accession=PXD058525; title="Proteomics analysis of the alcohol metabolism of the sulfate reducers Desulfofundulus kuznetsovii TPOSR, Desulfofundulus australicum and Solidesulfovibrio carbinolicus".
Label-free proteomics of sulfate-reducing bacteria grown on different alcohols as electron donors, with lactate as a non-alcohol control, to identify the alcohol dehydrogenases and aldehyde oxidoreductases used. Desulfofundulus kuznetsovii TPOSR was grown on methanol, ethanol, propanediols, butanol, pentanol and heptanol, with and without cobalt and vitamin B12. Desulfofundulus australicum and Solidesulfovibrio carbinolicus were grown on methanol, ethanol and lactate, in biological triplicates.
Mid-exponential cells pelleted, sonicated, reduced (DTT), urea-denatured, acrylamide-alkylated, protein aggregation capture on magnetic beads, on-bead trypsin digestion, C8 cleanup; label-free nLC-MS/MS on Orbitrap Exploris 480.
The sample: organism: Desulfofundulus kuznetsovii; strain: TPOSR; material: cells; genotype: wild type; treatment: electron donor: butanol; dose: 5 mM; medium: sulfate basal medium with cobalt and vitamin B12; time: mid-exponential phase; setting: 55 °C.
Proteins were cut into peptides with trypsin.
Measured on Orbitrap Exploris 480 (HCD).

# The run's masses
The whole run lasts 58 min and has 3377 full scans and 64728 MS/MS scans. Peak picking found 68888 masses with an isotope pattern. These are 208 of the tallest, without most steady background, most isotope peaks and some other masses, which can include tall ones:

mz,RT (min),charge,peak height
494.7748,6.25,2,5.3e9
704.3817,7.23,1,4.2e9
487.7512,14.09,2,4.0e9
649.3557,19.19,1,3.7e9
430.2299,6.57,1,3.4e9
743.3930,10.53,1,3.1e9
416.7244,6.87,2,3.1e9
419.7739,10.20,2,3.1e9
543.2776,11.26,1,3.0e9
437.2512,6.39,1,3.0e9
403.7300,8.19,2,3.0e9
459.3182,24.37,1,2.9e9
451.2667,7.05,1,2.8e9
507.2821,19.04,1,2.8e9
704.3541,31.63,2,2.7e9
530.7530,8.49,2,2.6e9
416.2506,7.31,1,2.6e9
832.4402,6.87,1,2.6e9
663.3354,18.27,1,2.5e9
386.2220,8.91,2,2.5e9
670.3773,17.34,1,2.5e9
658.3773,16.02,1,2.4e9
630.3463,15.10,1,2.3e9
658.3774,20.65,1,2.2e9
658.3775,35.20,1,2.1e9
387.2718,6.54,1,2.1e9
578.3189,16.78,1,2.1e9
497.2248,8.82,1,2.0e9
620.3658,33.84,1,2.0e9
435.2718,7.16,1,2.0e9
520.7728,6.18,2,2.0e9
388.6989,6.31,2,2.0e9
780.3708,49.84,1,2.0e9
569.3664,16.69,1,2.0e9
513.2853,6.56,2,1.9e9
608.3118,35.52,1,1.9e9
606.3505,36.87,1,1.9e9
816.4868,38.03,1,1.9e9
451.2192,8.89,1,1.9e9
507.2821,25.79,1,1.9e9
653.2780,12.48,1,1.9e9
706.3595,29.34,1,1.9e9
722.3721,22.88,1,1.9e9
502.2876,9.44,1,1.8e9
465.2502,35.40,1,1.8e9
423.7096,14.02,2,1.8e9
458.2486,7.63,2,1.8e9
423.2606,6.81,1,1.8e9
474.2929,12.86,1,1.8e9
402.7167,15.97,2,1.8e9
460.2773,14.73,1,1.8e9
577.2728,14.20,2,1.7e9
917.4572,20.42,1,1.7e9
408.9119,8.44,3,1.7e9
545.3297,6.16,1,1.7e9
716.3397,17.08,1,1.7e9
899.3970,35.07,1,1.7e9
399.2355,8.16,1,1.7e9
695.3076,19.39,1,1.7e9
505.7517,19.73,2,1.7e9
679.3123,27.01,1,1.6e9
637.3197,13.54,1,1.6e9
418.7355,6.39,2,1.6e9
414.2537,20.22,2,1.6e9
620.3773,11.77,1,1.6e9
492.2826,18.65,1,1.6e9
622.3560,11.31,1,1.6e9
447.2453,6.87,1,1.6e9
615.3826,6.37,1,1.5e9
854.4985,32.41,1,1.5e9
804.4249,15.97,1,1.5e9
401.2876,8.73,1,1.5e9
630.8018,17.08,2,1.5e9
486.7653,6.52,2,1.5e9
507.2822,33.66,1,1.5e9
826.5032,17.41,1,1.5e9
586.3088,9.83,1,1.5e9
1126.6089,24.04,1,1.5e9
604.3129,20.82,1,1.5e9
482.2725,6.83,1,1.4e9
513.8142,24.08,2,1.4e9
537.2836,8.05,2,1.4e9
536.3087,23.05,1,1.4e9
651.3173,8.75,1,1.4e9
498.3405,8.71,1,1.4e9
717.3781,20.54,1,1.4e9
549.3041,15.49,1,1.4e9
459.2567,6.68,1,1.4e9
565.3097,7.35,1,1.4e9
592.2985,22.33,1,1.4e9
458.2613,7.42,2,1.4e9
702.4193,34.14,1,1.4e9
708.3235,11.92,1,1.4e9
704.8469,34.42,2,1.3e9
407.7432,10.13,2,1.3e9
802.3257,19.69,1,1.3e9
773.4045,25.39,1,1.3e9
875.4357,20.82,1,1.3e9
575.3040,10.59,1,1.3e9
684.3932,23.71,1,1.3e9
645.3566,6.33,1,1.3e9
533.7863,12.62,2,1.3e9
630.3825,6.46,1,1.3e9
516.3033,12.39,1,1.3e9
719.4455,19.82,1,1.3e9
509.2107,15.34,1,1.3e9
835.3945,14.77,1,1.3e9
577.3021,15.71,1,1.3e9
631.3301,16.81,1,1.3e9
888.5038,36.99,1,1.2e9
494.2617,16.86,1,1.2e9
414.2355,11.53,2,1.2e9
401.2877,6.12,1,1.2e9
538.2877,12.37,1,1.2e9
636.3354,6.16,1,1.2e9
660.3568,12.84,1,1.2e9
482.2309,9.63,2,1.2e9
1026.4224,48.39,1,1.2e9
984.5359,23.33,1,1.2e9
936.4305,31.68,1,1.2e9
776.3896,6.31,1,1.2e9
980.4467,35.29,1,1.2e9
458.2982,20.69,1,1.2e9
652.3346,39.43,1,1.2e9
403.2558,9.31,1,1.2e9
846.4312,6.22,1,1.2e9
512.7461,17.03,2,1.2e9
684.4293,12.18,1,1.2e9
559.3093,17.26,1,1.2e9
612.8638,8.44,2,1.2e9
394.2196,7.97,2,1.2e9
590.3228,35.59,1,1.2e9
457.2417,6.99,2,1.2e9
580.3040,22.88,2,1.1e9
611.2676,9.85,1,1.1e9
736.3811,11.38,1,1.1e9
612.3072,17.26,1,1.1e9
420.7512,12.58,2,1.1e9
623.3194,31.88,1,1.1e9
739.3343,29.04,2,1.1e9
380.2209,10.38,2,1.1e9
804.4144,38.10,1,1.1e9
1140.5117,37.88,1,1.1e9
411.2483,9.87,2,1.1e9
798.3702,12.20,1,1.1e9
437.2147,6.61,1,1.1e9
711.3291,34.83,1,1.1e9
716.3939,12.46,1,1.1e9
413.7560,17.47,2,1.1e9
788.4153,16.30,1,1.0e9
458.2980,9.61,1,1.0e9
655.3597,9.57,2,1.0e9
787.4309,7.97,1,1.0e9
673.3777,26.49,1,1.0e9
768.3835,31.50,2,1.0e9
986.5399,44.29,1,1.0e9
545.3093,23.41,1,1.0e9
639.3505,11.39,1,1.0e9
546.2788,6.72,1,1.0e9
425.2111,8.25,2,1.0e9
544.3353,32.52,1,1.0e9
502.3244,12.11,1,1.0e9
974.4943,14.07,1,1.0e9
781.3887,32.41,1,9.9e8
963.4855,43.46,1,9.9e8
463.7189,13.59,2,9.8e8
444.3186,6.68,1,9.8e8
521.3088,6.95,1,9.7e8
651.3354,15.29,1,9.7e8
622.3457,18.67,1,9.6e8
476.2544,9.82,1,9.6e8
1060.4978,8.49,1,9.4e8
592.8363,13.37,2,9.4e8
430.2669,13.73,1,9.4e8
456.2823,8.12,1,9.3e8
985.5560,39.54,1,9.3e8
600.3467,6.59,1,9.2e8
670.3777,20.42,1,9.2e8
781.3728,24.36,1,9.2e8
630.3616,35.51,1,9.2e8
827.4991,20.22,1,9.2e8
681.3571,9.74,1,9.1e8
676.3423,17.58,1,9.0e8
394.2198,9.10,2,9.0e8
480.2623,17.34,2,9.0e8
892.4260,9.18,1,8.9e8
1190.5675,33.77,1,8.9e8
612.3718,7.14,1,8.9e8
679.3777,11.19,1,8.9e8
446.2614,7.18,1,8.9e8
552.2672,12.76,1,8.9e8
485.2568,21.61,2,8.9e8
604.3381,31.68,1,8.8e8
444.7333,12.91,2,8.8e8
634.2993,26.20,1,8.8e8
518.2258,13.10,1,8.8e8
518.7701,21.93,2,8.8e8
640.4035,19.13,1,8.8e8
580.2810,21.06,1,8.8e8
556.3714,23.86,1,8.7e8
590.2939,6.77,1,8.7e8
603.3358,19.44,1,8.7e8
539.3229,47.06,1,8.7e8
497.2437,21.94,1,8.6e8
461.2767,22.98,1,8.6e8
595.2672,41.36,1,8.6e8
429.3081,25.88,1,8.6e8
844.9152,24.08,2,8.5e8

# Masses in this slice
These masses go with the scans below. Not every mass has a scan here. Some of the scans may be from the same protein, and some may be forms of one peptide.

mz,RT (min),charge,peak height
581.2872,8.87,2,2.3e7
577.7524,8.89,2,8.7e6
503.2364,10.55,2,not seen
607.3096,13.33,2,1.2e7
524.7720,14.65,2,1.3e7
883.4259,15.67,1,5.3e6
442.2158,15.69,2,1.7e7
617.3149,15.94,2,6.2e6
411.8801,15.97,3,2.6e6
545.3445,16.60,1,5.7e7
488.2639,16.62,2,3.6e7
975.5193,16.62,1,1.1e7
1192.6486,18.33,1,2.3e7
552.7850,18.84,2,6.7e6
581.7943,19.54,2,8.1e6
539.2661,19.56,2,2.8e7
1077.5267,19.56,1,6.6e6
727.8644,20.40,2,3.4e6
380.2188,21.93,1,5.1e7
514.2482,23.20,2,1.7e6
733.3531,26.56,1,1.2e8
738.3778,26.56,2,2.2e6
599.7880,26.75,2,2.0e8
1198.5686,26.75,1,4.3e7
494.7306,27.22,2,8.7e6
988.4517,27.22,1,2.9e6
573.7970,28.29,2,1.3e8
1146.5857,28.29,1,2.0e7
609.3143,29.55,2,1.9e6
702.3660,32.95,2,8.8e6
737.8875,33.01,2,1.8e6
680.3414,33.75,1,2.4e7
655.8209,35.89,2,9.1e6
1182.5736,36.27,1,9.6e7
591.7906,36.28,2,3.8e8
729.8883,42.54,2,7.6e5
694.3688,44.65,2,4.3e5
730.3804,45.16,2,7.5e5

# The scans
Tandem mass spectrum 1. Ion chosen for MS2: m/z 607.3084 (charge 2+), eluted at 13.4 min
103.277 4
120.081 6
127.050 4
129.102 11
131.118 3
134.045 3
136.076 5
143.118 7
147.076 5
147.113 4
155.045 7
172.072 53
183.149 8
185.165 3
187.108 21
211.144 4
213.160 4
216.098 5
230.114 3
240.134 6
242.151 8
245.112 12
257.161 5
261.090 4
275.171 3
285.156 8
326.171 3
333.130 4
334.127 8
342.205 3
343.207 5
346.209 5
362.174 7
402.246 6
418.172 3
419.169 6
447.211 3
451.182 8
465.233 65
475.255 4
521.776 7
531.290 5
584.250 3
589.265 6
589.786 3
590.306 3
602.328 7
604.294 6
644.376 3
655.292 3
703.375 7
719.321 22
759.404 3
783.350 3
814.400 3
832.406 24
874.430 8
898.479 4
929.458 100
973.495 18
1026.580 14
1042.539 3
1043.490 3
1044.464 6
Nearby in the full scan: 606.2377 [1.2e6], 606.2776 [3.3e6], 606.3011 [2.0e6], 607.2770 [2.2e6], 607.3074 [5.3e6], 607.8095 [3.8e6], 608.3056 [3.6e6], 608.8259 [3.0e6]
Labelled peaks:
y1 +K	147.113
y3 +GA	275.171
y4 +A	346.209
y5 +E	475.255
y6 +E	604.294
y7 +D	719.321
y8 +L	832.406
y9 +P	929.458
y9^2	465.233
y10 +L	1042.539
y10^2	521.776
b2 +GN	172.072
b3 +L	285.156
y1-H2O	129.102
y8-H2O	814.400
b2-NH3	155.045
a3	257.161
int. LP-CO	183.149
int. LP	211.144
int. PLD	326.171
int. PLDEEA	655.292
Leading candidate: GNLPLDEEAGAK
Match confidence: 99%

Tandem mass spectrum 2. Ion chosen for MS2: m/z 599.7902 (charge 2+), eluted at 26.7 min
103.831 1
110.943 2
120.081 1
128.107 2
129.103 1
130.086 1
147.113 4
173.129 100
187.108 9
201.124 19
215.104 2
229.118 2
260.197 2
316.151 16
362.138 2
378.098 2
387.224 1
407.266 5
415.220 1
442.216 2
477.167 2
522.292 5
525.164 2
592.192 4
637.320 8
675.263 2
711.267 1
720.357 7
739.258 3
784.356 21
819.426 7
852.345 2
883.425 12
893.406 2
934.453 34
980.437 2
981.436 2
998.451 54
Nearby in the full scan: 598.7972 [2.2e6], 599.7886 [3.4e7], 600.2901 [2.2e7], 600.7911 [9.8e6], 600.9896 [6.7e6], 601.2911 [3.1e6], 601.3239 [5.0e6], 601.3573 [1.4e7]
Labelled peaks:
y1 +K	147.113
y2 +L	260.197
y3 +F	407.266
y4 +D	522.292
y5 +D	637.320
y6 +M(ox)	784.356
y7 +V	883.425
y7^2	442.216
y8 +D	998.451
b2 +SI	201.124
b3 +D	316.151
b4 +V	415.220
y1-H2O	129.103
y1-NH3	130.086
y6-CH4SO	720.357
y7-CH4SO	819.426
y8-CH4SO	934.453
y8-H2O	980.437
a2	173.129
a4	387.224
int. DV-CO	187.108
int. DV	215.104
int. ID	229.118
int. DVM(ox)	362.138
int. M(ox)DD	378.098
int. DVM(ox)D	477.167
int. M(ox)DDF	525.164
imm(F)	120.081
Leading candidate: SIDVM(ox)DDFLK
Match confidence: 99%

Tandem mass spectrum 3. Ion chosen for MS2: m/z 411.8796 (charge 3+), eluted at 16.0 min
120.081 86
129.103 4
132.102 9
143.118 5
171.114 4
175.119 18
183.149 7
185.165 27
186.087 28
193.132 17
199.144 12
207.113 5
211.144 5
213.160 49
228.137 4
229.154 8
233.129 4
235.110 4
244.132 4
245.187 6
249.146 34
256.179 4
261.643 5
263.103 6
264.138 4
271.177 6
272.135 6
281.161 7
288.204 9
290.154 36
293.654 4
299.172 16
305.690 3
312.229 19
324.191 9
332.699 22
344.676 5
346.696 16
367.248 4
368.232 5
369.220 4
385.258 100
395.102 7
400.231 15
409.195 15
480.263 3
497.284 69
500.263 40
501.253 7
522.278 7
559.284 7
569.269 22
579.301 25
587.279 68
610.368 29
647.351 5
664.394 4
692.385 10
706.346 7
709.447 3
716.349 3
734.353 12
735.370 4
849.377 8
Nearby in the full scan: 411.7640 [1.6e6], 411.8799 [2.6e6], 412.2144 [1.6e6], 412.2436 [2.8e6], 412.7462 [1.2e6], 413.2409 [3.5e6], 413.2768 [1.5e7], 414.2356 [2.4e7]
Labelled peaks:
y1 +R	175.119
y2 +I	288.204
y3 +P	385.258
y3^2	193.132
y5 +FD	647.351
b2 +RV	256.179
b5 +EDS	587.279
b6 +F	734.353
b7 +D	849.377
y2-NH3	271.177
y3-H2O	367.248
y3-NH3	368.232
b2-NH3^2	120.081
b5-H2O	569.269
b6-H2O	716.349
a5	559.284
Leading candidate: RVEDSFDPIR
Match confidence: 99%

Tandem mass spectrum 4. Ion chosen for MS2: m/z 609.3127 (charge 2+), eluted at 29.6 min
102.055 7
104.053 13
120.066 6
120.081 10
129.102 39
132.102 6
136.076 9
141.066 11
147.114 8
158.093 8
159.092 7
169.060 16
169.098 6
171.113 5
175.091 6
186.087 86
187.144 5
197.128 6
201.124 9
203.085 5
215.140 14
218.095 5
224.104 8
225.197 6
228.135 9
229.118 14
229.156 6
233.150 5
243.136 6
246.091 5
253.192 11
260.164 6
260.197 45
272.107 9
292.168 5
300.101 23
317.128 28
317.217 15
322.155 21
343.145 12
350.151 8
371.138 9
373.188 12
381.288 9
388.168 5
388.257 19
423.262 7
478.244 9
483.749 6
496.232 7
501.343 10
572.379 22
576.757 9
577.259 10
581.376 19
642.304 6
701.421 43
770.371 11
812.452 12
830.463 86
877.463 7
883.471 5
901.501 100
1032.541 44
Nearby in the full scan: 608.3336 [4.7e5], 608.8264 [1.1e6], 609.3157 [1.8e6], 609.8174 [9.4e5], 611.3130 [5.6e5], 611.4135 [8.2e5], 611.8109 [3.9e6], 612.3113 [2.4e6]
Labelled peaks:
y1 +K	147.114
y2 +L	260.197
y3 +G	317.217
y4 +A	388.257
y5 +L	501.343
y6 +A	572.379
y7 +E	701.421
y8 +E	830.463
y9 +A	901.501
y10 +M	1032.541
b2 +AN	186.087
b3 +M	317.128
b4 +A	388.168
y1-H2O	129.102
y8-H2O	812.452
b2-NH3	169.060
b3-NH3	300.101
b4-NH3	371.138
a2	158.093
int. GL	171.113
int. MA-CO	175.091
int. MA	203.085
int. NM-CO	218.095
int. NM	246.091
imm(E)	102.055
imm(M)	104.053
Leading candidate: ANMAEEALAGLK
Match confidence: 99%

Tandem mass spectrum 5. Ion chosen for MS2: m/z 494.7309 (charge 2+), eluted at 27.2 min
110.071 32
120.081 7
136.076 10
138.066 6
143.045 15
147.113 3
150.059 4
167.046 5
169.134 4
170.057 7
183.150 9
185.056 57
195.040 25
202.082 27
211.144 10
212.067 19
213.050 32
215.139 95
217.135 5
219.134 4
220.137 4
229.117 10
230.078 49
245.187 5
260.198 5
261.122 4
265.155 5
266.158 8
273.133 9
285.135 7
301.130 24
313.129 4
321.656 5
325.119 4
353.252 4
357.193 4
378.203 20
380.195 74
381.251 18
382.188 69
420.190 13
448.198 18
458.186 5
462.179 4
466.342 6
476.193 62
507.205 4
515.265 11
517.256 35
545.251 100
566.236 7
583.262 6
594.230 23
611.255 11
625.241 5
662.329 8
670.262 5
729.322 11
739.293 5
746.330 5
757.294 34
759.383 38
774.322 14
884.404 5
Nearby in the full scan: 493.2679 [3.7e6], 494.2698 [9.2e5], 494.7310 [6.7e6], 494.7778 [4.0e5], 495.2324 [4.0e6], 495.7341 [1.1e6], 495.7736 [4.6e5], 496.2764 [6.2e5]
Labelled peaks:
y2 +PV	215.139
y3 +Y	378.203
y4 +H	515.265
y5 +F	662.329
y6 +P	759.383
y6^2	380.195
b2 +DN	230.078
b5 +PFH	611.255
b6 +Y	774.322
b2-H2O	212.067
b2-NH3	213.050
b5-NH3	594.230
b6-NH3	757.294
a2	202.082
a5	583.262
a6	746.330
int. YP	261.122
int. HY-CO	273.133
int. FH	285.135
int. HY	301.130
int. PFH	382.188
int. FHY	448.198
int. PFHY	545.251
imm(H)	110.071
imm(F)	120.081
imm(Y)	136.076
Leading candidate: DNPFHYPV
Match confidence: 99%

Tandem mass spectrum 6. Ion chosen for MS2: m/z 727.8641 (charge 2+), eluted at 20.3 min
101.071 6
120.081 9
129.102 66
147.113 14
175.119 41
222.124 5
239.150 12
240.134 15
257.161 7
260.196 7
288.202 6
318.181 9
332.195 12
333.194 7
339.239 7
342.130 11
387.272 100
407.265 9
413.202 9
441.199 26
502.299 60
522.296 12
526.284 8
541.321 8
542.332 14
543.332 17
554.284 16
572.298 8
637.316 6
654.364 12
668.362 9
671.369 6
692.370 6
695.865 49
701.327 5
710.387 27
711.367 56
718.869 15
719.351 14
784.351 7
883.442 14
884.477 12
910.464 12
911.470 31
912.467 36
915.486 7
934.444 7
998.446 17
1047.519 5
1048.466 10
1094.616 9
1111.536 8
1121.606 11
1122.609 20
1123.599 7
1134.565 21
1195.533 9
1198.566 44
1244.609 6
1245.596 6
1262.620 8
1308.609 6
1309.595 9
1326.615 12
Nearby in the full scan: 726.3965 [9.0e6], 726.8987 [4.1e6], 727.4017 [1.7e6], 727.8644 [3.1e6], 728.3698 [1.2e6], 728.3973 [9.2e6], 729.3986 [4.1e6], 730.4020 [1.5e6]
Compared with scan 2, this peptide measures about 256.15 Da heavier. The peaks in common include that scan's y1, y2, y3, y4, y5, y6 and y8. Shifted by that mass: scan 2's b3 to 572.298 (b5 here), b4 to 671.369 (b6 here).
Labelled peaks:
y1 +K	147.113
y2 +L	260.196
y3 +F	407.265
y4 +D	522.296
y5 +D	637.316
y6 +M(ox)	784.351
y8 +DV	998.446
y9 +I	1111.536
y10 +S	1198.566
y11 +Q	1326.615
b2 +KQ	257.161
b5 +SID	572.298
b6 +V	671.369
b9 +M(ox)DD	1048.466
b10 +F	1195.533
b11 +L	1308.609
y1-H2O	129.102
y8-CH4SO	934.444
y10-CH4SO	1134.565
y11-CH4SO	1262.620
y11-NH3	1309.595
b2-H2O	239.150
b2-NH3	240.134
b5-H2O	554.284
b11-CH4SO	1244.609
parent-CH4SO^2	695.865
parent-H2O^2	718.869
parent-NH3^2	719.351
imm(Q)	101.071
imm(F)	120.081
Leading candidate: KQSIDVM(ox)DDFLK
Match confidence: 99%

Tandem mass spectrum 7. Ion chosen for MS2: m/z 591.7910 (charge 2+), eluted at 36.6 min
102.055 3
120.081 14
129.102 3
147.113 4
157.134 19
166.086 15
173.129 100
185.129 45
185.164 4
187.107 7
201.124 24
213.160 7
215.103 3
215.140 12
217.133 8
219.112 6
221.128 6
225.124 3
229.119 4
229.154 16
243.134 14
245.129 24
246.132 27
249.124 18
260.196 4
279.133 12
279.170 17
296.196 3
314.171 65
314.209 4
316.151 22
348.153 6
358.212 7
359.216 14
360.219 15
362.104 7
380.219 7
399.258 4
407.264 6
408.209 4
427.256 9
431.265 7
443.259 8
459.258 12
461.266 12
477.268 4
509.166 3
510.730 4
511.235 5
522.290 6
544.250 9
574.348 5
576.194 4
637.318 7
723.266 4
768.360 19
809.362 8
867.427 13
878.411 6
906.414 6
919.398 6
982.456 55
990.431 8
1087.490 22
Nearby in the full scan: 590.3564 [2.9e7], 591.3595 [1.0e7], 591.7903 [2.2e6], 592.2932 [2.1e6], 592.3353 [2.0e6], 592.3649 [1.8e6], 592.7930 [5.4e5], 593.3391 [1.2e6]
Against scan 2, the neutral mass is about 16.00 Da lighter. The peaks in common include that scan's b2, b3, y1, y2, y3, y4 and y5. Shifted by that mass: scan 2's y6 to 768.360, y7 to 867.427, y8 to 982.456.
Labelled peaks:
y1 +K	147.113
y2 +L	260.196
y3 +F	407.264
y4 +D	522.290
y5 +D	637.318
y6 +M	768.360
y7 +V	867.427
y8 +D	982.456
b2 +SI	201.124
b3 +D	316.151
y1-H2O	129.102
a2	173.129
int. MDD	362.104
int. MDDF	509.166
imm(F)	120.081
Leading candidate: SIDVMDDFLK
Match confidence: 99%

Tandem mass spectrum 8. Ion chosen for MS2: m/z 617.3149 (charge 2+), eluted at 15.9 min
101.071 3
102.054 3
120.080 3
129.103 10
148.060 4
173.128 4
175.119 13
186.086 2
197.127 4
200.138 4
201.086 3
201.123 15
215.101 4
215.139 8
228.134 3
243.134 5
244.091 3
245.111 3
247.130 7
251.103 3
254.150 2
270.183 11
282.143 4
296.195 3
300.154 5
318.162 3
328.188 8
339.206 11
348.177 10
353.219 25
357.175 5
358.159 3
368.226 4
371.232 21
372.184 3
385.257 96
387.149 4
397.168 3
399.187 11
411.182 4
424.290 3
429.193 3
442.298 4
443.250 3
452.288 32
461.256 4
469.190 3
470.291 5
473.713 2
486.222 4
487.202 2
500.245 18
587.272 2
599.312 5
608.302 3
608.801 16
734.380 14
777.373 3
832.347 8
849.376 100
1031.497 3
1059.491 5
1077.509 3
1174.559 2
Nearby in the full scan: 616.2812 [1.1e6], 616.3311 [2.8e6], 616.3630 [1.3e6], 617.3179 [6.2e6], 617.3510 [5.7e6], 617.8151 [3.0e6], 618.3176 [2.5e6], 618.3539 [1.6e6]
Same neutral mass as scan 3, in a different charge state and at about the same time. Shared peaks include scan 3's b5, b7, y1 and y3.
Labelled peaks:
y1 +R	175.119
y3 +PI	385.257
y6 +SFD	734.380
y9 +VED	1077.509
b4	500.245
b5 +S	587.272
b7 +FD	849.376
b8^2 +P	473.713
b9 +I	1059.491
y3-NH3	368.226
b7-NH3	832.347
parent-H2O^2	608.302
parent-NH3^2	608.801
imm(E)	102.054
imm(F)	120.080
Leading candidate: RVEDSFDPIR
Match confidence: 98%

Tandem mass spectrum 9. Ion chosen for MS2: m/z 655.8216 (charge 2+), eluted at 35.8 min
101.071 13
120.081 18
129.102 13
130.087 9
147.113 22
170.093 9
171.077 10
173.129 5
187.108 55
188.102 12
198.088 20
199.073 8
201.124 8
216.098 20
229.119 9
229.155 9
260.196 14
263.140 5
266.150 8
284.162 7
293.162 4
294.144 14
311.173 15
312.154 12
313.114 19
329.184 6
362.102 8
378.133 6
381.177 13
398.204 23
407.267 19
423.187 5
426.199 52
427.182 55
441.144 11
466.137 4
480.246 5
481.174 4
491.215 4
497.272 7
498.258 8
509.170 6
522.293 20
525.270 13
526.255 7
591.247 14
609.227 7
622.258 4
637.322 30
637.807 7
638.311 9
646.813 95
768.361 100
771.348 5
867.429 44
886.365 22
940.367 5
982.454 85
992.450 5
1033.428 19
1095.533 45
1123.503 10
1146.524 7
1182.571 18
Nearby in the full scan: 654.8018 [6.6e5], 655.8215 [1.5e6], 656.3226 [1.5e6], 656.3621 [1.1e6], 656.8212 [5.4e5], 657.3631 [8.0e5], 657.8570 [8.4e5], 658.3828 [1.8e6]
Relative to scan 7, this peptide measures about 128.06 Da heavier. The peaks in common include scan 7's y1, y2, y3, y4, y5, y6, y7 and y8. Moved by the same mass: that scan's b2 to 329.184 (b3 here).
Labelled peaks:
y1 +K	147.113
y2 +L	260.196
y3 +F	407.267
y4 +D	522.293
y5 +D	637.322
y6 +M	768.361
y7 +V	867.429
y8 +D	982.454
y9 +I	1095.533
y10 +S	1182.571
b2 +QS	216.098
b3 +I	329.184
y1-H2O	129.102
y1-NH3	130.087
b2-H2O	198.088
b2-NH3	199.073
b3-H2O	311.173
b3-NH3	312.154
b4-H2O	426.199
b4-NH3	427.182
b5-H2O	525.270
b5-NH3	526.255
b8-H2O	886.365
b9-H2O	1033.428
b10-H2O	1146.524
a1	101.071
a2	188.102
parent-H2O^2	646.813
int. SI-CO	173.129
int. SI	201.124
int. ID	229.119
int. MDD	362.102
int. DDF	378.133
int. DDFL	491.215
int. MDDF	509.170
imm(F)	120.081
Leading candidate: QSIDVMDDFLK
Match confidence: 99%

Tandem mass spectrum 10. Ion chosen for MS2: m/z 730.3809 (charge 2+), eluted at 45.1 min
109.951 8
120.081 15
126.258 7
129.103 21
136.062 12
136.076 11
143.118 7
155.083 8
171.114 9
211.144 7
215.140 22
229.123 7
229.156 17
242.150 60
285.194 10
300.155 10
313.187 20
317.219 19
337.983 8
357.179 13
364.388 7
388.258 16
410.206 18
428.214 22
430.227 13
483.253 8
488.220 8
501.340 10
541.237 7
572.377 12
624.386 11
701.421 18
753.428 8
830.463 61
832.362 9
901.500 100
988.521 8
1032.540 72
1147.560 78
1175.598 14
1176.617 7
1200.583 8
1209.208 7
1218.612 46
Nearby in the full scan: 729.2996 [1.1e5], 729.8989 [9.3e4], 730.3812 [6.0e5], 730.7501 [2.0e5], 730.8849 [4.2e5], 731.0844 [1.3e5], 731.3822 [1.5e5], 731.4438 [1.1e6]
Compared with scan 4, this peptide measures about 242.14 Da heavier. Recurring here: scan 4's y3, y4, y5, y6, y7, y8, y9 and y10. Moved by the same mass: scan 4's b2 to 428.214 (b5 here).
Labelled peaks:
y3 +GLK	317.219
y4 +A	388.258
y5 +L	501.340
y6 +A	572.377
y7 +E	701.421
y8 +E	830.463
y9 +A	901.500
y10 +M	1032.540
y11 +N(deam)	1147.560
y12 +A	1218.612
b3 +AGL	242.150
b4 +A	313.187
b5 +N(deam)	428.214
y1-H2O	129.103
b5-H2O	410.206
a4	285.194
int. GL-CO	143.118
int. GL	171.114
int. LAN(deam)	300.155
int. GLAN(deam)	357.179
Leading candidate: AGLAN(deam)MAEEALAGLK
Match confidence: 99%

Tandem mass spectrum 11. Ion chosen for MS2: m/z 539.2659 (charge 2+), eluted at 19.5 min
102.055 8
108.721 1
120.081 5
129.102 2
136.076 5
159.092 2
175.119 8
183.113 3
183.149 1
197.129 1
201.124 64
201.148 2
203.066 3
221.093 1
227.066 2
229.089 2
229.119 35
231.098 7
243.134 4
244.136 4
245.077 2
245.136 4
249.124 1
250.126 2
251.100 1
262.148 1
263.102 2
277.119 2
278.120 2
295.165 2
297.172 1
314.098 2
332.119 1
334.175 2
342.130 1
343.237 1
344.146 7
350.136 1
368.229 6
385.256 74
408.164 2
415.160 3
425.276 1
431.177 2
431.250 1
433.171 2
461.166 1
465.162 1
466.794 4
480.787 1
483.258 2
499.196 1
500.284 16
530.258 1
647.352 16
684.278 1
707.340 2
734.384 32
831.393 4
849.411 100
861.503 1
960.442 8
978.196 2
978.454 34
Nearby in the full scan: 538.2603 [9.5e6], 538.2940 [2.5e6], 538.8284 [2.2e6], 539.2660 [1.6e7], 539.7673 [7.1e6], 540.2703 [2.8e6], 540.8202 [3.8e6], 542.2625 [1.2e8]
Compared with scan 8, the neutral mass is about 156.10 Da lighter. Recurring here: scan 8's y1, y3 and y6. Moved by the same mass: that scan's b4 to 344.146 (b3 here), b5 to 431.177 (b4 here).
Labelled peaks:
y1 +R	175.119
y3 +PI	385.256
y4 +D	500.284
y5 +F	647.352
y6 +S	734.384
y7 +D	849.411
y8 +E	978.454
b2 +VE	229.119
b3 +D	344.146
b4 +S	431.177
y3-NH3	368.229
y4-NH3	483.258
y7-H2O	831.393
y8-H2O	960.442
a2	201.124
parent-H2O^2	530.258
int. DS	203.066
int. ED-H2O	227.066
int. ED	245.077
int. FD	263.102
int. DSF	350.136
int. DSFD	465.162
imm(E)	102.055
imm(F)	120.081
Leading candidate: VEDSFDPIR
Match confidence: 98%

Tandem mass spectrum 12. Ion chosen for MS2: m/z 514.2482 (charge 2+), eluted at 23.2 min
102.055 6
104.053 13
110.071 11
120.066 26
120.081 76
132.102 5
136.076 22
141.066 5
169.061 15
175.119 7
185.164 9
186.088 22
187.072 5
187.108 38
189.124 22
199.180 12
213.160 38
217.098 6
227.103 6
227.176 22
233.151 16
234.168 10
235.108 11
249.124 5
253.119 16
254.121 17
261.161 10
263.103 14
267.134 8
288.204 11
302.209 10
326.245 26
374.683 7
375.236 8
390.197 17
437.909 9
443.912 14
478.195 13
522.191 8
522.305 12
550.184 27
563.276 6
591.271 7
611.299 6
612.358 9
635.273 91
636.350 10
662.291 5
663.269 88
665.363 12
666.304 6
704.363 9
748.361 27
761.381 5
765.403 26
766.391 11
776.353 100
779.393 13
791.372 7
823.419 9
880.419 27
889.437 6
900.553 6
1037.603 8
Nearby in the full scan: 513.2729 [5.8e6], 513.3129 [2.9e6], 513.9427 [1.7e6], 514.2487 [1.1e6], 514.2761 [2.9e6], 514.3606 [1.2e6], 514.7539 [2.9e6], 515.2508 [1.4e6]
Labelled peaks:
y1 +R	175.119
y2 +L	288.204
y3 +S	375.236
y4 +F	522.305
y5 +N	636.350
y7 +DE	880.419
b2 +FD	263.103
y6-NH3	748.361
y6-NH3^2	374.683
a2	235.108
int. ENFS	478.195
imm(E)	102.055
imm(F)	120.081
Leading candidate: FDENFSLR
Match confidence: 98%

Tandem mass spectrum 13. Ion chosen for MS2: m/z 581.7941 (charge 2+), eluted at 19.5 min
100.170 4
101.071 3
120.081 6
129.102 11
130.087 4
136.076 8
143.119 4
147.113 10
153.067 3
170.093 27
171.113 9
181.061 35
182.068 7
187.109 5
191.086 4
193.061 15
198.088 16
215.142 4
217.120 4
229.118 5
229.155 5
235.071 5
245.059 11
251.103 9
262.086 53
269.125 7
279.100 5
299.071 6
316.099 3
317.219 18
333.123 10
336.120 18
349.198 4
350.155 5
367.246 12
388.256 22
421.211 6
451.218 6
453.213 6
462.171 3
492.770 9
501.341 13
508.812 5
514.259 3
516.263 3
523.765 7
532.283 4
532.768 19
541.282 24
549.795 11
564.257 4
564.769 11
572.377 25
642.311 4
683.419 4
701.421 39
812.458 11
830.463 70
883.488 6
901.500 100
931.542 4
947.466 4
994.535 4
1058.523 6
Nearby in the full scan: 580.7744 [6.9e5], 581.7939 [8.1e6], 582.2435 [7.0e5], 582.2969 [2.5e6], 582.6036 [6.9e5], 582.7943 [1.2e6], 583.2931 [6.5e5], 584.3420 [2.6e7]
Compared with scan 4, this peptide measures about 55.04 Da lighter. The peaks in common include that scan's y1, y3, y4, y5, y6, y7, y8 and y9. Moved by the same mass: that scan's b3 to 262.086 (b2 here), b4 to 333.123 (b3 here).
Labelled peaks:
y1 +K	147.113
y3 +GL	317.219
y4 +A	388.256
y5 +L	501.341
y6 +A	572.377
y7 +E	701.421
y8 +E	830.463
y9 +A	901.500
b2 +NM(ox)	262.086
b3 +A	333.123
y1-H2O	129.102
y1-NH3	130.087
y8-H2O	812.458
y9-H2O	883.488
y10-NH3^2	516.263
b2-CH4SO	198.088
b2-NH3	245.059
b3-CH4SO	269.125
b3-NH3	316.099
parent-CH4SO^2	549.795
int. GL-CO	143.119
int. GL	171.113
Leading candidate: NM(ox)AEEALAGLK
Match confidence: 99%

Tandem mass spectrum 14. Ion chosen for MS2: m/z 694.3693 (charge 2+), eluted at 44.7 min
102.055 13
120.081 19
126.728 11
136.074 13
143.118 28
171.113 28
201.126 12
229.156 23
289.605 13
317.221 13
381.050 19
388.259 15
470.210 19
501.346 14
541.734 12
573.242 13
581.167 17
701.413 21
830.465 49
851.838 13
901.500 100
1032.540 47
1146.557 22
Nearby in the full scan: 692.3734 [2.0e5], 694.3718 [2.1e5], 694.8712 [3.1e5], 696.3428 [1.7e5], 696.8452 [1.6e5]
Compared with scan 4, this peptide measures about 170.11 Da heavier. The peaks in common include scan 4's y3, y4, y5, y7, y8, y9 and y10.
Labelled peaks:
y3 +GLK	317.221
y4 +A	388.259
y5 +L	501.346
y7 +EA	701.413
y8 +E	830.465
y9 +A	901.500
y10 +M	1032.540
b2 +GL	171.113
b5-NH3	470.210
a2	143.118
imm(E)	102.055
Leading candidate: GLANMAEEALAGLK
Match confidence: 99%

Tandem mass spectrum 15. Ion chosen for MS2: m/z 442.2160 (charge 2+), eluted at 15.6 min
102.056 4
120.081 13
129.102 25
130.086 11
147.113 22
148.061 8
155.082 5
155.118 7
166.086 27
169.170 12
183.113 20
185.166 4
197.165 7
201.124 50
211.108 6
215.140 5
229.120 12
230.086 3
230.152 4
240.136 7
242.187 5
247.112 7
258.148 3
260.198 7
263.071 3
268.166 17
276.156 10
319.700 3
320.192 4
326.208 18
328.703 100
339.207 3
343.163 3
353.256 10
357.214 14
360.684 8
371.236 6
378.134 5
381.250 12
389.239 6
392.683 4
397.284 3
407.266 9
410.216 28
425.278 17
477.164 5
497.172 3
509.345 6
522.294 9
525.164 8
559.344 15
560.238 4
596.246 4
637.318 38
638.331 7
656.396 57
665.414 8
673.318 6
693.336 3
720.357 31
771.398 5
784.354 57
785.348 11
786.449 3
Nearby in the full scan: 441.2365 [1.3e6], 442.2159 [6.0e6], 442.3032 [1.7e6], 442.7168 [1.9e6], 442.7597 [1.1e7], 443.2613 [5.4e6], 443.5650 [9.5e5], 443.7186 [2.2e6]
Compared with scan 2, the neutral mass is about 315.15 Da lighter. Shared peaks include scan 2's y1, y2, y3, y4, y5 and y6.
Labelled peaks:
y1 +K	147.113
y2 +L	260.198
y3 +F	407.266
y4 +D	522.294
y5 +D	637.318
y6 +M(ox)	784.354
y6^2	392.683
b2 +VM(ox)	247.112
b4 +DD	477.164
y1-H2O	129.102
y1-NH3	130.086
y2-H2O	242.187
y6-CH4SO	720.357
y6-CH4SO^2	360.684
b2-CH4SO	183.113
b5-CH4SO	560.238
b6-CH4SO	673.318
parent-CH4SO^2	410.216
int. M(ox)DDF	525.164
imm(F)	120.081
Leading candidate: VM(ox)DDFLK
Match confidence: 99%

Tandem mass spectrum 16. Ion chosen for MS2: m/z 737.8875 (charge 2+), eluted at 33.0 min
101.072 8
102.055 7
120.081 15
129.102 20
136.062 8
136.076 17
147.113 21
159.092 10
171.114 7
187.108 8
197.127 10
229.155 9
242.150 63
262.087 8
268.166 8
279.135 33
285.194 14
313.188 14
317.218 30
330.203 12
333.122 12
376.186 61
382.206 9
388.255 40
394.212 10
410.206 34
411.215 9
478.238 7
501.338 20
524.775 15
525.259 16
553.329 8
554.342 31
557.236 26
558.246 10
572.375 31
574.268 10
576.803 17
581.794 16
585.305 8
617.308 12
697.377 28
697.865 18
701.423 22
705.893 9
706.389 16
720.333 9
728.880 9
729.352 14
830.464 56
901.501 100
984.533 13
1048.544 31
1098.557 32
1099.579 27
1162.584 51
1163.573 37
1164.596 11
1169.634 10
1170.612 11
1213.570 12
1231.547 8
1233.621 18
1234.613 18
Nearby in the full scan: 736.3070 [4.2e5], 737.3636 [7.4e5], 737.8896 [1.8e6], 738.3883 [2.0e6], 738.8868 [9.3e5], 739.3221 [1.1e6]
Relative to scan 13, the neutral mass is about 312.19 Da heavier. Recurring here: that scan's y1, y3, y4, y5, y6, y7, y8 and y9. Moved by the same mass: that scan's b2 to 574.268 (b6 here).
Labelled peaks:
y1 +K	147.113
y3 +GL	317.218
y4 +A	388.255
y5 +L	501.338
y6 +A	572.375
y7 +E	701.423
y8 +E	830.464
y9 +A	901.501
y10 +M(ox)	1048.544
y10^2	524.775
y11 +N	1162.584
y11^2	581.794
y12 +A	1233.621
y12^2	617.308
b3 +AGL	242.150
b4 +A	313.188
b6 +NM(ox)	574.268
y1-H2O	129.102
y10-CH4SO	984.533
b5-NH3	410.206
b6-NH3	557.236
a2	101.072
a4	285.194
parent-H2O^2	728.880
int. GL	171.114
int. NM(ox)	262.087
int. ANM(ox)	333.122
imm(E)	102.055
Leading candidate: AGLANM(ox)AEEALAGLK
Match confidence: 99%

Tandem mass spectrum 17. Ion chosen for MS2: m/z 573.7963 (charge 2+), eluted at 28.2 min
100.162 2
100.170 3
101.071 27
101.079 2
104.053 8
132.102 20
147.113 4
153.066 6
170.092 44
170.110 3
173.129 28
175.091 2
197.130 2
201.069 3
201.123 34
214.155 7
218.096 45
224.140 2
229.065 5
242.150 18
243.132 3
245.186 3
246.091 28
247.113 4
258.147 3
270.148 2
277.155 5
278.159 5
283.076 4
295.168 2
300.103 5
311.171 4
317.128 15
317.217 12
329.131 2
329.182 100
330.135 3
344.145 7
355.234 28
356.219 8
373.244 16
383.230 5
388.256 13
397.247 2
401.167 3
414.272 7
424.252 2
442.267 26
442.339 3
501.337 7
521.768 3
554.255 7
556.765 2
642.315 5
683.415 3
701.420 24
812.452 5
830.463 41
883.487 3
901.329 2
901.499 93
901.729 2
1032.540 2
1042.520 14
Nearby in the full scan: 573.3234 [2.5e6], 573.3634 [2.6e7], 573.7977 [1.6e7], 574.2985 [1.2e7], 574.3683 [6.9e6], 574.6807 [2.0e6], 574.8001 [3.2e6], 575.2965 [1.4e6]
Against scan 13, this peptide measures about 16.00 Da lighter. Recurring here: scan 13's y1, y3, y4, y5, y7, y8 and y9. Moved by the same mass: that scan's b2 to 246.091, b3 to 317.128.
Labelled peaks:
y1 +K	147.113
y3 +GL	317.217
y4 +A	388.256
y5 +L	501.337
y7 +EA	701.420
y8 +E	830.463
y9 +A	901.499
y10 +M	1032.540
b2 +NM	246.091
b3 +A	317.128
y7-H2O	683.415
y8-H2O	812.452
y9-H2O	883.487
b2-NH3	229.065
b3-NH3	300.103
a2	218.096
int. LAG	242.150
int. LAGL	355.234
int. AEEA	401.167
imm(M)	104.053
Leading candidate: NMAEEALAGLK
Match confidence: 99%

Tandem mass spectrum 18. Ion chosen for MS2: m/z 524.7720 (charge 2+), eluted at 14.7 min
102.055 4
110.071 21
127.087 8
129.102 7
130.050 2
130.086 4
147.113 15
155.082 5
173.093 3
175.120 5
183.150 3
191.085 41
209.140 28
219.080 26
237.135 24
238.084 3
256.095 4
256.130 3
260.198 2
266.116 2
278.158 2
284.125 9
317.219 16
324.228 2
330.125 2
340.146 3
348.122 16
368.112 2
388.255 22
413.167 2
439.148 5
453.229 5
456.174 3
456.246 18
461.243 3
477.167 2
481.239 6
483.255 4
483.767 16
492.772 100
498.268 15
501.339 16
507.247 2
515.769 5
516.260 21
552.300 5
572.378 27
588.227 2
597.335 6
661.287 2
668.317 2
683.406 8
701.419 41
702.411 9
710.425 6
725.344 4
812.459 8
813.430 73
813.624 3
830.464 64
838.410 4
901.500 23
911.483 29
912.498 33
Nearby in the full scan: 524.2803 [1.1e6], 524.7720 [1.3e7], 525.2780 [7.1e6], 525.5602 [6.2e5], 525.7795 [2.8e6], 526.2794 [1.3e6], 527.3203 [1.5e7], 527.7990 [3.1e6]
Against scan 13, the neutral mass is about 114.04 Da lighter. The peaks in common include that scan's y1, y3, y4, y5, y6, y7, y8 and y9. Moved by the same mass: that scan's b3 to 219.080 (b2 here).
Labelled peaks:
y1 +K	147.113
y2 +L	260.198
y3 +G	317.219
y4 +A	388.255
y5 +L	501.339
y6 +A	572.378
y7 +E	701.419
y8 +E	830.464
y9 +A	901.500
b2 +M(ox)A	219.080
b3 +E	348.122
b4 +E	477.167
b6 +AL	661.287
y1-H2O	129.102
y1-NH3	130.086
y7-H2O	683.406
y8-H2O	812.459
y8-NH3	813.430
b2-CH4SO	155.082
b3-CH4SO	284.125
b4-CH4SO	413.167
b8-CH4SO	725.344
a2	191.085
parent-CH4SO^2	492.772
parent-H2O^2	515.769
parent-NH3^2	516.260
imm(E)	102.055
Leading candidate: M(ox)AEEALAGLK
Match confidence: 99%

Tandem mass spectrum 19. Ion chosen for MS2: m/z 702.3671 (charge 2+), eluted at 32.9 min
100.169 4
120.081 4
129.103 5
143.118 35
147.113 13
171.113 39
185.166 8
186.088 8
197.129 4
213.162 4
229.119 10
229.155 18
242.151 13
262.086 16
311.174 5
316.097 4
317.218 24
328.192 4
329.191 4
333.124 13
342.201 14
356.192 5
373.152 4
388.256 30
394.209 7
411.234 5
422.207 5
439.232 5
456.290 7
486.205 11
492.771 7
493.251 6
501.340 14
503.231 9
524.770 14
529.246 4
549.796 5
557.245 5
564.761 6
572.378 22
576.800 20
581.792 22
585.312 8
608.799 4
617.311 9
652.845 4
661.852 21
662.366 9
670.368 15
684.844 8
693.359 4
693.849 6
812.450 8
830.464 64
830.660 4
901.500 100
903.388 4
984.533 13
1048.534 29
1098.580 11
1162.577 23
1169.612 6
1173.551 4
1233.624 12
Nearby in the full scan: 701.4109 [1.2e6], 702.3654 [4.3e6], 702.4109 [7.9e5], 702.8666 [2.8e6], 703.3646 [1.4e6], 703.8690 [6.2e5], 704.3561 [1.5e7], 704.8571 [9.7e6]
Compared with scan 14, this peptide measures about 16.00 Da heavier. Recurring here: that scan's b2, y3, y4, y5, y8 and y9. Moved by the same mass: that scan's y10 to 1048.534.
Labelled peaks:
y1 +K	147.113
y3 +GL	317.218
y4 +A	388.256
y5 +L	501.340
y6 +A	572.378
y8 +EE	830.464
y9 +A	901.500
y10 +M(ox)	1048.534
y10^2	524.770
y11 +N	1162.577
y11^2	581.792
y12 +A	1233.624
y12^2	617.311
b2 +GL	171.113
b3 +A	242.151
b4 +N	356.192
b5 +M(ox)	503.231
b9	903.388
y1-H2O	129.103
y8-H2O	812.450
y10-CH4SO	984.533
y10-CH4SO^2	492.771
y11-CH4SO	1098.580
y11-CH4SO^2	549.796
y12-CH4SO	1169.612
y12-CH4SO^2	585.312
y12-NH3^2	608.799
b5-CH4SO	439.232
b5-NH3	486.205
b6-NH3	557.245
a2	143.118
parent-CH4SO^2	670.368
parent-H2O^2	693.359
parent-NH3^2	693.849
int. AN	186.088
int. NM(ox)	262.086
int. ANM(ox)	333.124
Leading candidate: GLANM(ox)AEEALAGLK
Match confidence: 99%

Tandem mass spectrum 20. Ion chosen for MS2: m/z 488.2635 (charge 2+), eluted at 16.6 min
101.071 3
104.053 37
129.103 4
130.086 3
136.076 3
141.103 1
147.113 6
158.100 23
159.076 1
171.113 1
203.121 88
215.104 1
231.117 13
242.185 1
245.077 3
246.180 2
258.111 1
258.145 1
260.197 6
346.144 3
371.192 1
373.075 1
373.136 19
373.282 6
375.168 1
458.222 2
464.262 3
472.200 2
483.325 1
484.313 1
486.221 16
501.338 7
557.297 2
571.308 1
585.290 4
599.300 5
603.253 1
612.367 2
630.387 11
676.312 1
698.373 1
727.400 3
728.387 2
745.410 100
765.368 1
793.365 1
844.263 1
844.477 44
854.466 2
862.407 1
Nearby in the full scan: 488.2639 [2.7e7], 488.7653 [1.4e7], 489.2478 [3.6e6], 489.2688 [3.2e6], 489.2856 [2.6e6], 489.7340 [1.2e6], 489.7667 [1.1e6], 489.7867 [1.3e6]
Labelled peaks:
y1 +K	147.113
y2 +L	260.197
y3 +L	373.282
y4 +Q	501.338
y5 +E	630.387
y6 +D	745.410
y7 +V	844.477
b2 +MV	231.117
b3 +D	346.144
y1-H2O	129.103
y1-NH3	130.086
y2-H2O	242.185
y4-NH3	484.313
y5-H2O	612.367
y6-H2O	727.400
y6-NH3	728.387
a2	203.121
int. VD	215.104
int. DE	245.077
int. EQ	258.111
int. EQL	371.192
int. DEQ	373.136
int. DEQL	486.221
imm(Q)	101.071
imm(M)	104.053
Leading candidate: MVDEQLLK
Match confidence: 99%

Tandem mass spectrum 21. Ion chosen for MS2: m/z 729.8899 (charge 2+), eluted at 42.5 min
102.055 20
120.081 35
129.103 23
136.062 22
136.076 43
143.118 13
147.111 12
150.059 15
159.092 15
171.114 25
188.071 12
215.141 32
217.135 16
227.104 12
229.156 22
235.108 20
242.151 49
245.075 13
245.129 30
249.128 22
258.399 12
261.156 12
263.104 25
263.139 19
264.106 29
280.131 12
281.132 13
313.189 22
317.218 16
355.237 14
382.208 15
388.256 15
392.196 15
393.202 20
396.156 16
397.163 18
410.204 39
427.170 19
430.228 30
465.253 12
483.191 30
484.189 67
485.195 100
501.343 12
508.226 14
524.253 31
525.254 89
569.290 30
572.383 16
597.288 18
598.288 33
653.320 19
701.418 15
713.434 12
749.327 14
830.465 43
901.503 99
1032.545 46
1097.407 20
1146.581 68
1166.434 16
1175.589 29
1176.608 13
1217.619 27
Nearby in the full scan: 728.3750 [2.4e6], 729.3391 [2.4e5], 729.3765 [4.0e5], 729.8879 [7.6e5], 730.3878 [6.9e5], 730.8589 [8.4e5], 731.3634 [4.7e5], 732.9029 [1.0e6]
Against scan 10, the neutral mass is about 0.98 Da lighter. Recurring here: that scan's y3, y4, y5, y6, y7, y8, y9 and y10. Moved by the same mass: that scan's y11 to 1146.581, y12 to 1217.619.
Labelled peaks:
y1 +K	147.111
y3 +GL	317.218
y4 +A	388.256
y5 +L	501.343
y6 +A	572.383
y7 +E	701.418
y8 +E	830.465
y9 +A	901.503
y10 +M	1032.545
y11 +N	1146.581
y12 +A	1217.619
b3 +AGL	242.151
b4 +A	313.189
y1-H2O	129.103
b5-NH3	410.204
int. LAGL	355.237
imm(E)	102.055
Leading candidate: AGLANMAEEALAGLK
Match confidence: 99%

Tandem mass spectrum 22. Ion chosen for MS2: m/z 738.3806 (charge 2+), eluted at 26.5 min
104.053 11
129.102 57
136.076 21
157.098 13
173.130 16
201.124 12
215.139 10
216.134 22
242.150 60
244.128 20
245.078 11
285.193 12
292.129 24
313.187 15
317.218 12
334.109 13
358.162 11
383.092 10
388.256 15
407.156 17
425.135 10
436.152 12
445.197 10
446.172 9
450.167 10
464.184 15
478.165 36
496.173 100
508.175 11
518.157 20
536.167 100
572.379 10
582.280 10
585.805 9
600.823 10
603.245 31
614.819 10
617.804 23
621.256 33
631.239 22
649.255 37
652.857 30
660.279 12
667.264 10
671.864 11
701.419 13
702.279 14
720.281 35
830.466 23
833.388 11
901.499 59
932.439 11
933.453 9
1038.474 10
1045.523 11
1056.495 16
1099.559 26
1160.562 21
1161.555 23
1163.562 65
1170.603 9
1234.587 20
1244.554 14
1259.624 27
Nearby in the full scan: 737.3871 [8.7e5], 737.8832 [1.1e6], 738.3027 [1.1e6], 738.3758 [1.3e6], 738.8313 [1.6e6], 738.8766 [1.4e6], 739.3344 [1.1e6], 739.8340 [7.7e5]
Against scan 16, the neutral mass is about 0.99 Da heavier. Recurring here: scan 16's b3, b4, y3, y4, y6, y7, y8 and y9. Shifted by that mass, divided by the ion's charge: scan 16's y11 to 1163.562, y11^2 to 582.280, y12^2 to 617.804.
Labelled peaks:
y3 +GLK	317.218
y4 +A	388.256
y6 +AL	572.379
y7 +E	701.419
y8 +E	830.466
y9 +A	901.499
y11 +N(deam)M(ox)	1163.562
y11^2	582.280
y12^2 +A	617.804
b3 +AGL	242.150
b4 +A	313.187
y1-H2O	129.102
y11-CH4SO	1099.559
y12-CH4SO	1170.603
y12-CH4SO^2	585.805
a4	285.193
int. AN(deam)M(ox)	334.109
imm(M)	104.053
Leading candidate: AGLAN(deam)M(ox)AEEALAGLK
Match confidence: 90%

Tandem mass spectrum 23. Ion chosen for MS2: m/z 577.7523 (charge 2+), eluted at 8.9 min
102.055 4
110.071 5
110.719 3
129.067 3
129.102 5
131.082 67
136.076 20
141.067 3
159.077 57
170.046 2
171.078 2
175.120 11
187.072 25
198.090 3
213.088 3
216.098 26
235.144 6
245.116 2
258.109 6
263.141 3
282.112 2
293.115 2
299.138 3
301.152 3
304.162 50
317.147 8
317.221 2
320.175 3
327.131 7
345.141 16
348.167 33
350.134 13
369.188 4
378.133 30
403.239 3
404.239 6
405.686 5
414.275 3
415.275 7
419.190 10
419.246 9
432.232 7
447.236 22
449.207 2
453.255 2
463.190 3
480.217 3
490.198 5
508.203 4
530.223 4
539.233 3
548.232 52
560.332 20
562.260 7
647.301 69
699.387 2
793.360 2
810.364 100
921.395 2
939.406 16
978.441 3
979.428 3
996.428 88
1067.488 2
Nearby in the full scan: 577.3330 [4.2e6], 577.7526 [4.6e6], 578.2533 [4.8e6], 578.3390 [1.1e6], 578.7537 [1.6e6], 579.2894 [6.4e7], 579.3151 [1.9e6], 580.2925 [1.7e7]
Labelled peaks:
y1 +R	175.120
y2 +E	304.162
y3 +D	419.190
y4 +E	548.232
y5 +V	647.301
y6 +Y	810.364
y6^2	405.686
y7 +E	939.406
y8 +G	996.428
b2 +SA	159.077
b3 +G	216.098
b4 +E	345.141
b5 +Y	508.203
y4-H2O	530.223
y7-H2O	921.395
b2-H2O	141.067
b3-H2O	198.090
b4-H2O	327.131
b5-H2O	490.198
a2	131.082
a4	317.147
int. AG	129.067
int. GE	187.072
int. YV-CO	235.144
int. AGE	258.109
int. YV	263.141
int. EY	293.115
int. GEY	350.134
int. GEYV	449.207
imm(E)	102.055
imm(Y)	136.076
Leading candidate: SAGEYVEDER
Match confidence: 99%

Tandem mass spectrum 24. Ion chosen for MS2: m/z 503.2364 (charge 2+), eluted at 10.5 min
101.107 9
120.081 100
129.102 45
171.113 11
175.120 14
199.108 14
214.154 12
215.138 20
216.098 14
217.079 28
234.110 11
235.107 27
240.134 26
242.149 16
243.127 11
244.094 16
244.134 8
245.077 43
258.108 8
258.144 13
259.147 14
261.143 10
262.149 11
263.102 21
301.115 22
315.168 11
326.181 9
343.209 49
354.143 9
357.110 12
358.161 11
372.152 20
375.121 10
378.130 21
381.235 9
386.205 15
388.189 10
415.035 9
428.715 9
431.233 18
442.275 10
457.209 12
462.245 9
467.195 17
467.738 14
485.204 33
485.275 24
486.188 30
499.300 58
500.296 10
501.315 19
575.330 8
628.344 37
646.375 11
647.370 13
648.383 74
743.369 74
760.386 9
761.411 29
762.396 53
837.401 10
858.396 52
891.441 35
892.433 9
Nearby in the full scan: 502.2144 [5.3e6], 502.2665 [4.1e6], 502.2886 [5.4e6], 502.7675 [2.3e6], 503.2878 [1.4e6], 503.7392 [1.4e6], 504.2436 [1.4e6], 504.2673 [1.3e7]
Labelled peaks:
y1 +R	175.120
y3 +PA	343.209
y4 +V	442.275
y5 +G	499.300
y6 +E	628.344
y7 +D	743.369
y8 +D	858.396
b2 +FD	263.102
b3 +D	378.130
y3-NH3	326.181
a2	235.107
imm(F)	120.081
Leading candidate: FDDEGVPAR
Match confidence: 99%

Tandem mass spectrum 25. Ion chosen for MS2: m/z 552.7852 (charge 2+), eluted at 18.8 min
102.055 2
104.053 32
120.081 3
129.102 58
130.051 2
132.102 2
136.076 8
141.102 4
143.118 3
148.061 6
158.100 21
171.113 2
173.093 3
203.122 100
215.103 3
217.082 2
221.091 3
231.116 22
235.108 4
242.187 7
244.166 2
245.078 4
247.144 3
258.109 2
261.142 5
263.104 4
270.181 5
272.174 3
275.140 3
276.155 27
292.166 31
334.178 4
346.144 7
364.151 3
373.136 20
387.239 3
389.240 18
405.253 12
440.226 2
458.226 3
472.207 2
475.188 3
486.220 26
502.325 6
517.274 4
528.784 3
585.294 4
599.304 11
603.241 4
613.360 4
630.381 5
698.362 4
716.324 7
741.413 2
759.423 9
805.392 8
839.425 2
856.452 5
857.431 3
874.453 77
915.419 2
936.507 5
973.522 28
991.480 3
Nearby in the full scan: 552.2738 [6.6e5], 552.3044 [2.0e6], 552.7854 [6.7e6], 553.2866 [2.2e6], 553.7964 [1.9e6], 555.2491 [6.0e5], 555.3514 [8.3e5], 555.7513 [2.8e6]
Compared with scan 20, the neutral mass is about 129.04 Da heavier. The peaks in common include that scan's b2 and b3. Moved by the same mass: scan 20's y1 to 276.155 (y2 here), y2 to 389.240 (y3 here), y3 to 502.325 (y4 here), y4 to 630.381 (y5 here), y5 to 759.423 (y6 here).
Labelled peaks:
y1 +E	148.061
y2 +K	276.155
y3 +L	389.240
y4 +L	502.325
y5 +Q	630.381
y6 +E	759.423
y7 +D	874.453
y8 +V	973.522
b2 +MV	231.116
b3 +D	346.144
b4 +E	475.188
b5 +Q	603.241
b6 +L	716.324
y1-H2O	130.051
y5-NH3	613.360
y6-H2O	741.413
y7-NH3	857.431
a2	203.122
int. VD	215.103
int. DE-CO	217.082
int. LK	242.187
int. DE	245.078
int. EQ	258.109
int. DEQ	373.136
int. VDEQ	472.207
int. DEQL	486.220
imm(E)	102.055
imm(M)	104.053
Leading candidate: MVDEQLLKE
Match confidence: 99%

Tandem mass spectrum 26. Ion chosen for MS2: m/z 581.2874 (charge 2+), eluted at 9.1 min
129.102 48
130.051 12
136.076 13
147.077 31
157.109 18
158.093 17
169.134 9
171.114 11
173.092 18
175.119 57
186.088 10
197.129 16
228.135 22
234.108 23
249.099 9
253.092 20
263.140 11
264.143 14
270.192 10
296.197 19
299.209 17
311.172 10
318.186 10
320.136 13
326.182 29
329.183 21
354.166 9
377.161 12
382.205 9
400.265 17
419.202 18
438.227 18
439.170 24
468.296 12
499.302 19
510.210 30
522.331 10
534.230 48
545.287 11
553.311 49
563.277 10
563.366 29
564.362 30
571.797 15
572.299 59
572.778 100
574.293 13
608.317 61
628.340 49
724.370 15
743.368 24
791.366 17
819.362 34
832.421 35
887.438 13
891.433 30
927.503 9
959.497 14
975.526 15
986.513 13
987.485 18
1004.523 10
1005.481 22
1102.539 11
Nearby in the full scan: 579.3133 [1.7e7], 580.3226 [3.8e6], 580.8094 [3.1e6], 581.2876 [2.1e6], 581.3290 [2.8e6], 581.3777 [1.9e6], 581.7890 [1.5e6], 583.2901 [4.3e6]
Relative to scan 24, the neutral mass is about 156.10 Da heavier. Shared peaks include scan 24's y1, y5, y6 and y7. Shifted by that mass: scan 24's b2 to 419.202 (b3 here), b3 to 534.230 (b4 here).
Labelled peaks:
y1 +R	175.119
y5	499.302
y6 +E	628.340
y7 +D	743.368
b3 +RFD	419.202
b4 +D	534.230
b7 +EGV	819.362
y1-H2O	157.109
y1-NH3	158.093
y3-NH3	326.182
a7	791.366
parent-NH3^2	572.778
Leading candidate: RFDDEGVPAR
Match confidence: 99%

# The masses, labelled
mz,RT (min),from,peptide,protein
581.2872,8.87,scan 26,RFDDEGVPAR,TldD protein (A0A1M6GHM3)
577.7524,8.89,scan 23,SAGEYVEDER,TldD protein (A0A1M6GHM3)
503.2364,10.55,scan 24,FDDEGVPAR,TldD protein (A0A1M6GHM3)
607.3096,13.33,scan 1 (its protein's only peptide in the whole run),GNLPLDEEAGAK,DUF7680 domain-containing protein (A0A1M6CPZ3) (rests on one peptide)
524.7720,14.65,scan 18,M(ox)AEEALAGLK,Uncharacterized protein (A0A1M6L4V5)
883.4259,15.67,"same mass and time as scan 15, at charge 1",VM(ox)DDFLK,Uncharacterized protein (A0A1M6L4V5)
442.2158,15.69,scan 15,VM(ox)DDFLK,Uncharacterized protein (A0A1M6L4V5)
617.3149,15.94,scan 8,RVEDSFDPIR,pfkA
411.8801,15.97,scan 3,RVEDSFDPIR,pfkA
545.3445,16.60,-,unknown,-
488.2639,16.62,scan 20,MVDEQLLK,TldD protein (A0A1M6GHM3)
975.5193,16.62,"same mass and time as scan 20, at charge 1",MVDEQLLK,TldD protein (A0A1M6GHM3)
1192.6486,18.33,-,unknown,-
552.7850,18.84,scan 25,MVDEQLLKE,TldD protein (A0A1M6GHM3)
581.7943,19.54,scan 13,NM(ox)AEEALAGLK,Uncharacterized protein (A0A1M6L4V5)
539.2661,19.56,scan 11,VEDSFDPIR,pfkA
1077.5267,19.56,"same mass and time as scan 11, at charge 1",VEDSFDPIR,pfkA
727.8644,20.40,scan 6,KQSIDVM(ox)DDFLK,Uncharacterized protein (A0A1M6L4V5)
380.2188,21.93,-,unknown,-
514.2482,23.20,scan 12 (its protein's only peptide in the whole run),FDENFSLR,histidine kinase (A0A1M4TKC9) (rests on one peptide)
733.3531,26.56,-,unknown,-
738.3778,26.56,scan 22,AGLAN(deam)M(ox)AEEALAGLK,Uncharacterized protein (A0A1M6L4V5)
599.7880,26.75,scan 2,SIDVM(ox)DDFLK,Uncharacterized protein (A0A1M6L4V5)
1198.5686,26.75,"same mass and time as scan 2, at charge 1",SIDVM(ox)DDFLK,Uncharacterized protein (A0A1M6L4V5)
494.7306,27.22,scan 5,DNPFHYPV,pfkA
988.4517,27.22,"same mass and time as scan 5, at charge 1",DNPFHYPV,pfkA
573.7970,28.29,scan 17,NMAEEALAGLK,Uncharacterized protein (A0A1M6L4V5)
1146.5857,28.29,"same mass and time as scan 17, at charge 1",NMAEEALAGLK,Uncharacterized protein (A0A1M6L4V5)
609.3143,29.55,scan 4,ANMAEEALAGLK,Uncharacterized protein (A0A1M6L4V5)
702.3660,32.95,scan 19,GLANM(ox)AEEALAGLK,Uncharacterized protein (A0A1M6L4V5)
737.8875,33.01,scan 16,AGLANM(ox)AEEALAGLK,Uncharacterized protein (A0A1M6L4V5)
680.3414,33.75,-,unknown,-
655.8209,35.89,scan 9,QSIDVMDDFLK,Uncharacterized protein (A0A1M6L4V5)
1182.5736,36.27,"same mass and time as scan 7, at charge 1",SIDVMDDFLK,Uncharacterized protein (A0A1M6L4V5)
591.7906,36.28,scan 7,SIDVMDDFLK,Uncharacterized protein (A0A1M6L4V5)
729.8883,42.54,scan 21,AGLANMAEEALAGLK,Uncharacterized protein (A0A1M6L4V5)
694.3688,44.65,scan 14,GLANMAEEALAGLK,Uncharacterized protein (A0A1M6L4V5)
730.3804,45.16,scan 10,AGLAN(deam)MAEEALAGLK,Uncharacterized protein (A0A1M6L4V5)

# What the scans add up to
- Scans 2, 4, 6, 7, 9, 10, 13, 14, 15, 16, 17, 18, 19, 21 and 22: 9 peptides of Uncharacterized protein (SAMN02745219_03056, A0A1M6L4V5, Desulfofundulus thermosubterraneus). These scans cover residues 20-34 and 83-94 of its 96 residues.
- Scans 3, 5, 8 and 11: 3 peptides of ATP-dependent 6-phosphofructokinase (pfkA, A0A1M6DFJ2, Desulfofundulus thermosubterraneus). These scans cover residues 81-88 and 254-263 of its 366 residues.
- Scans 20, 23, 24, 25 and 26: 5 peptides of TldD protein (SAMN02745219_01738, A0A1M6GHM3, Desulfofundulus thermosubterraneus). These scans cover residues 1-9, 158-167 and 292-301 of its 472 residues.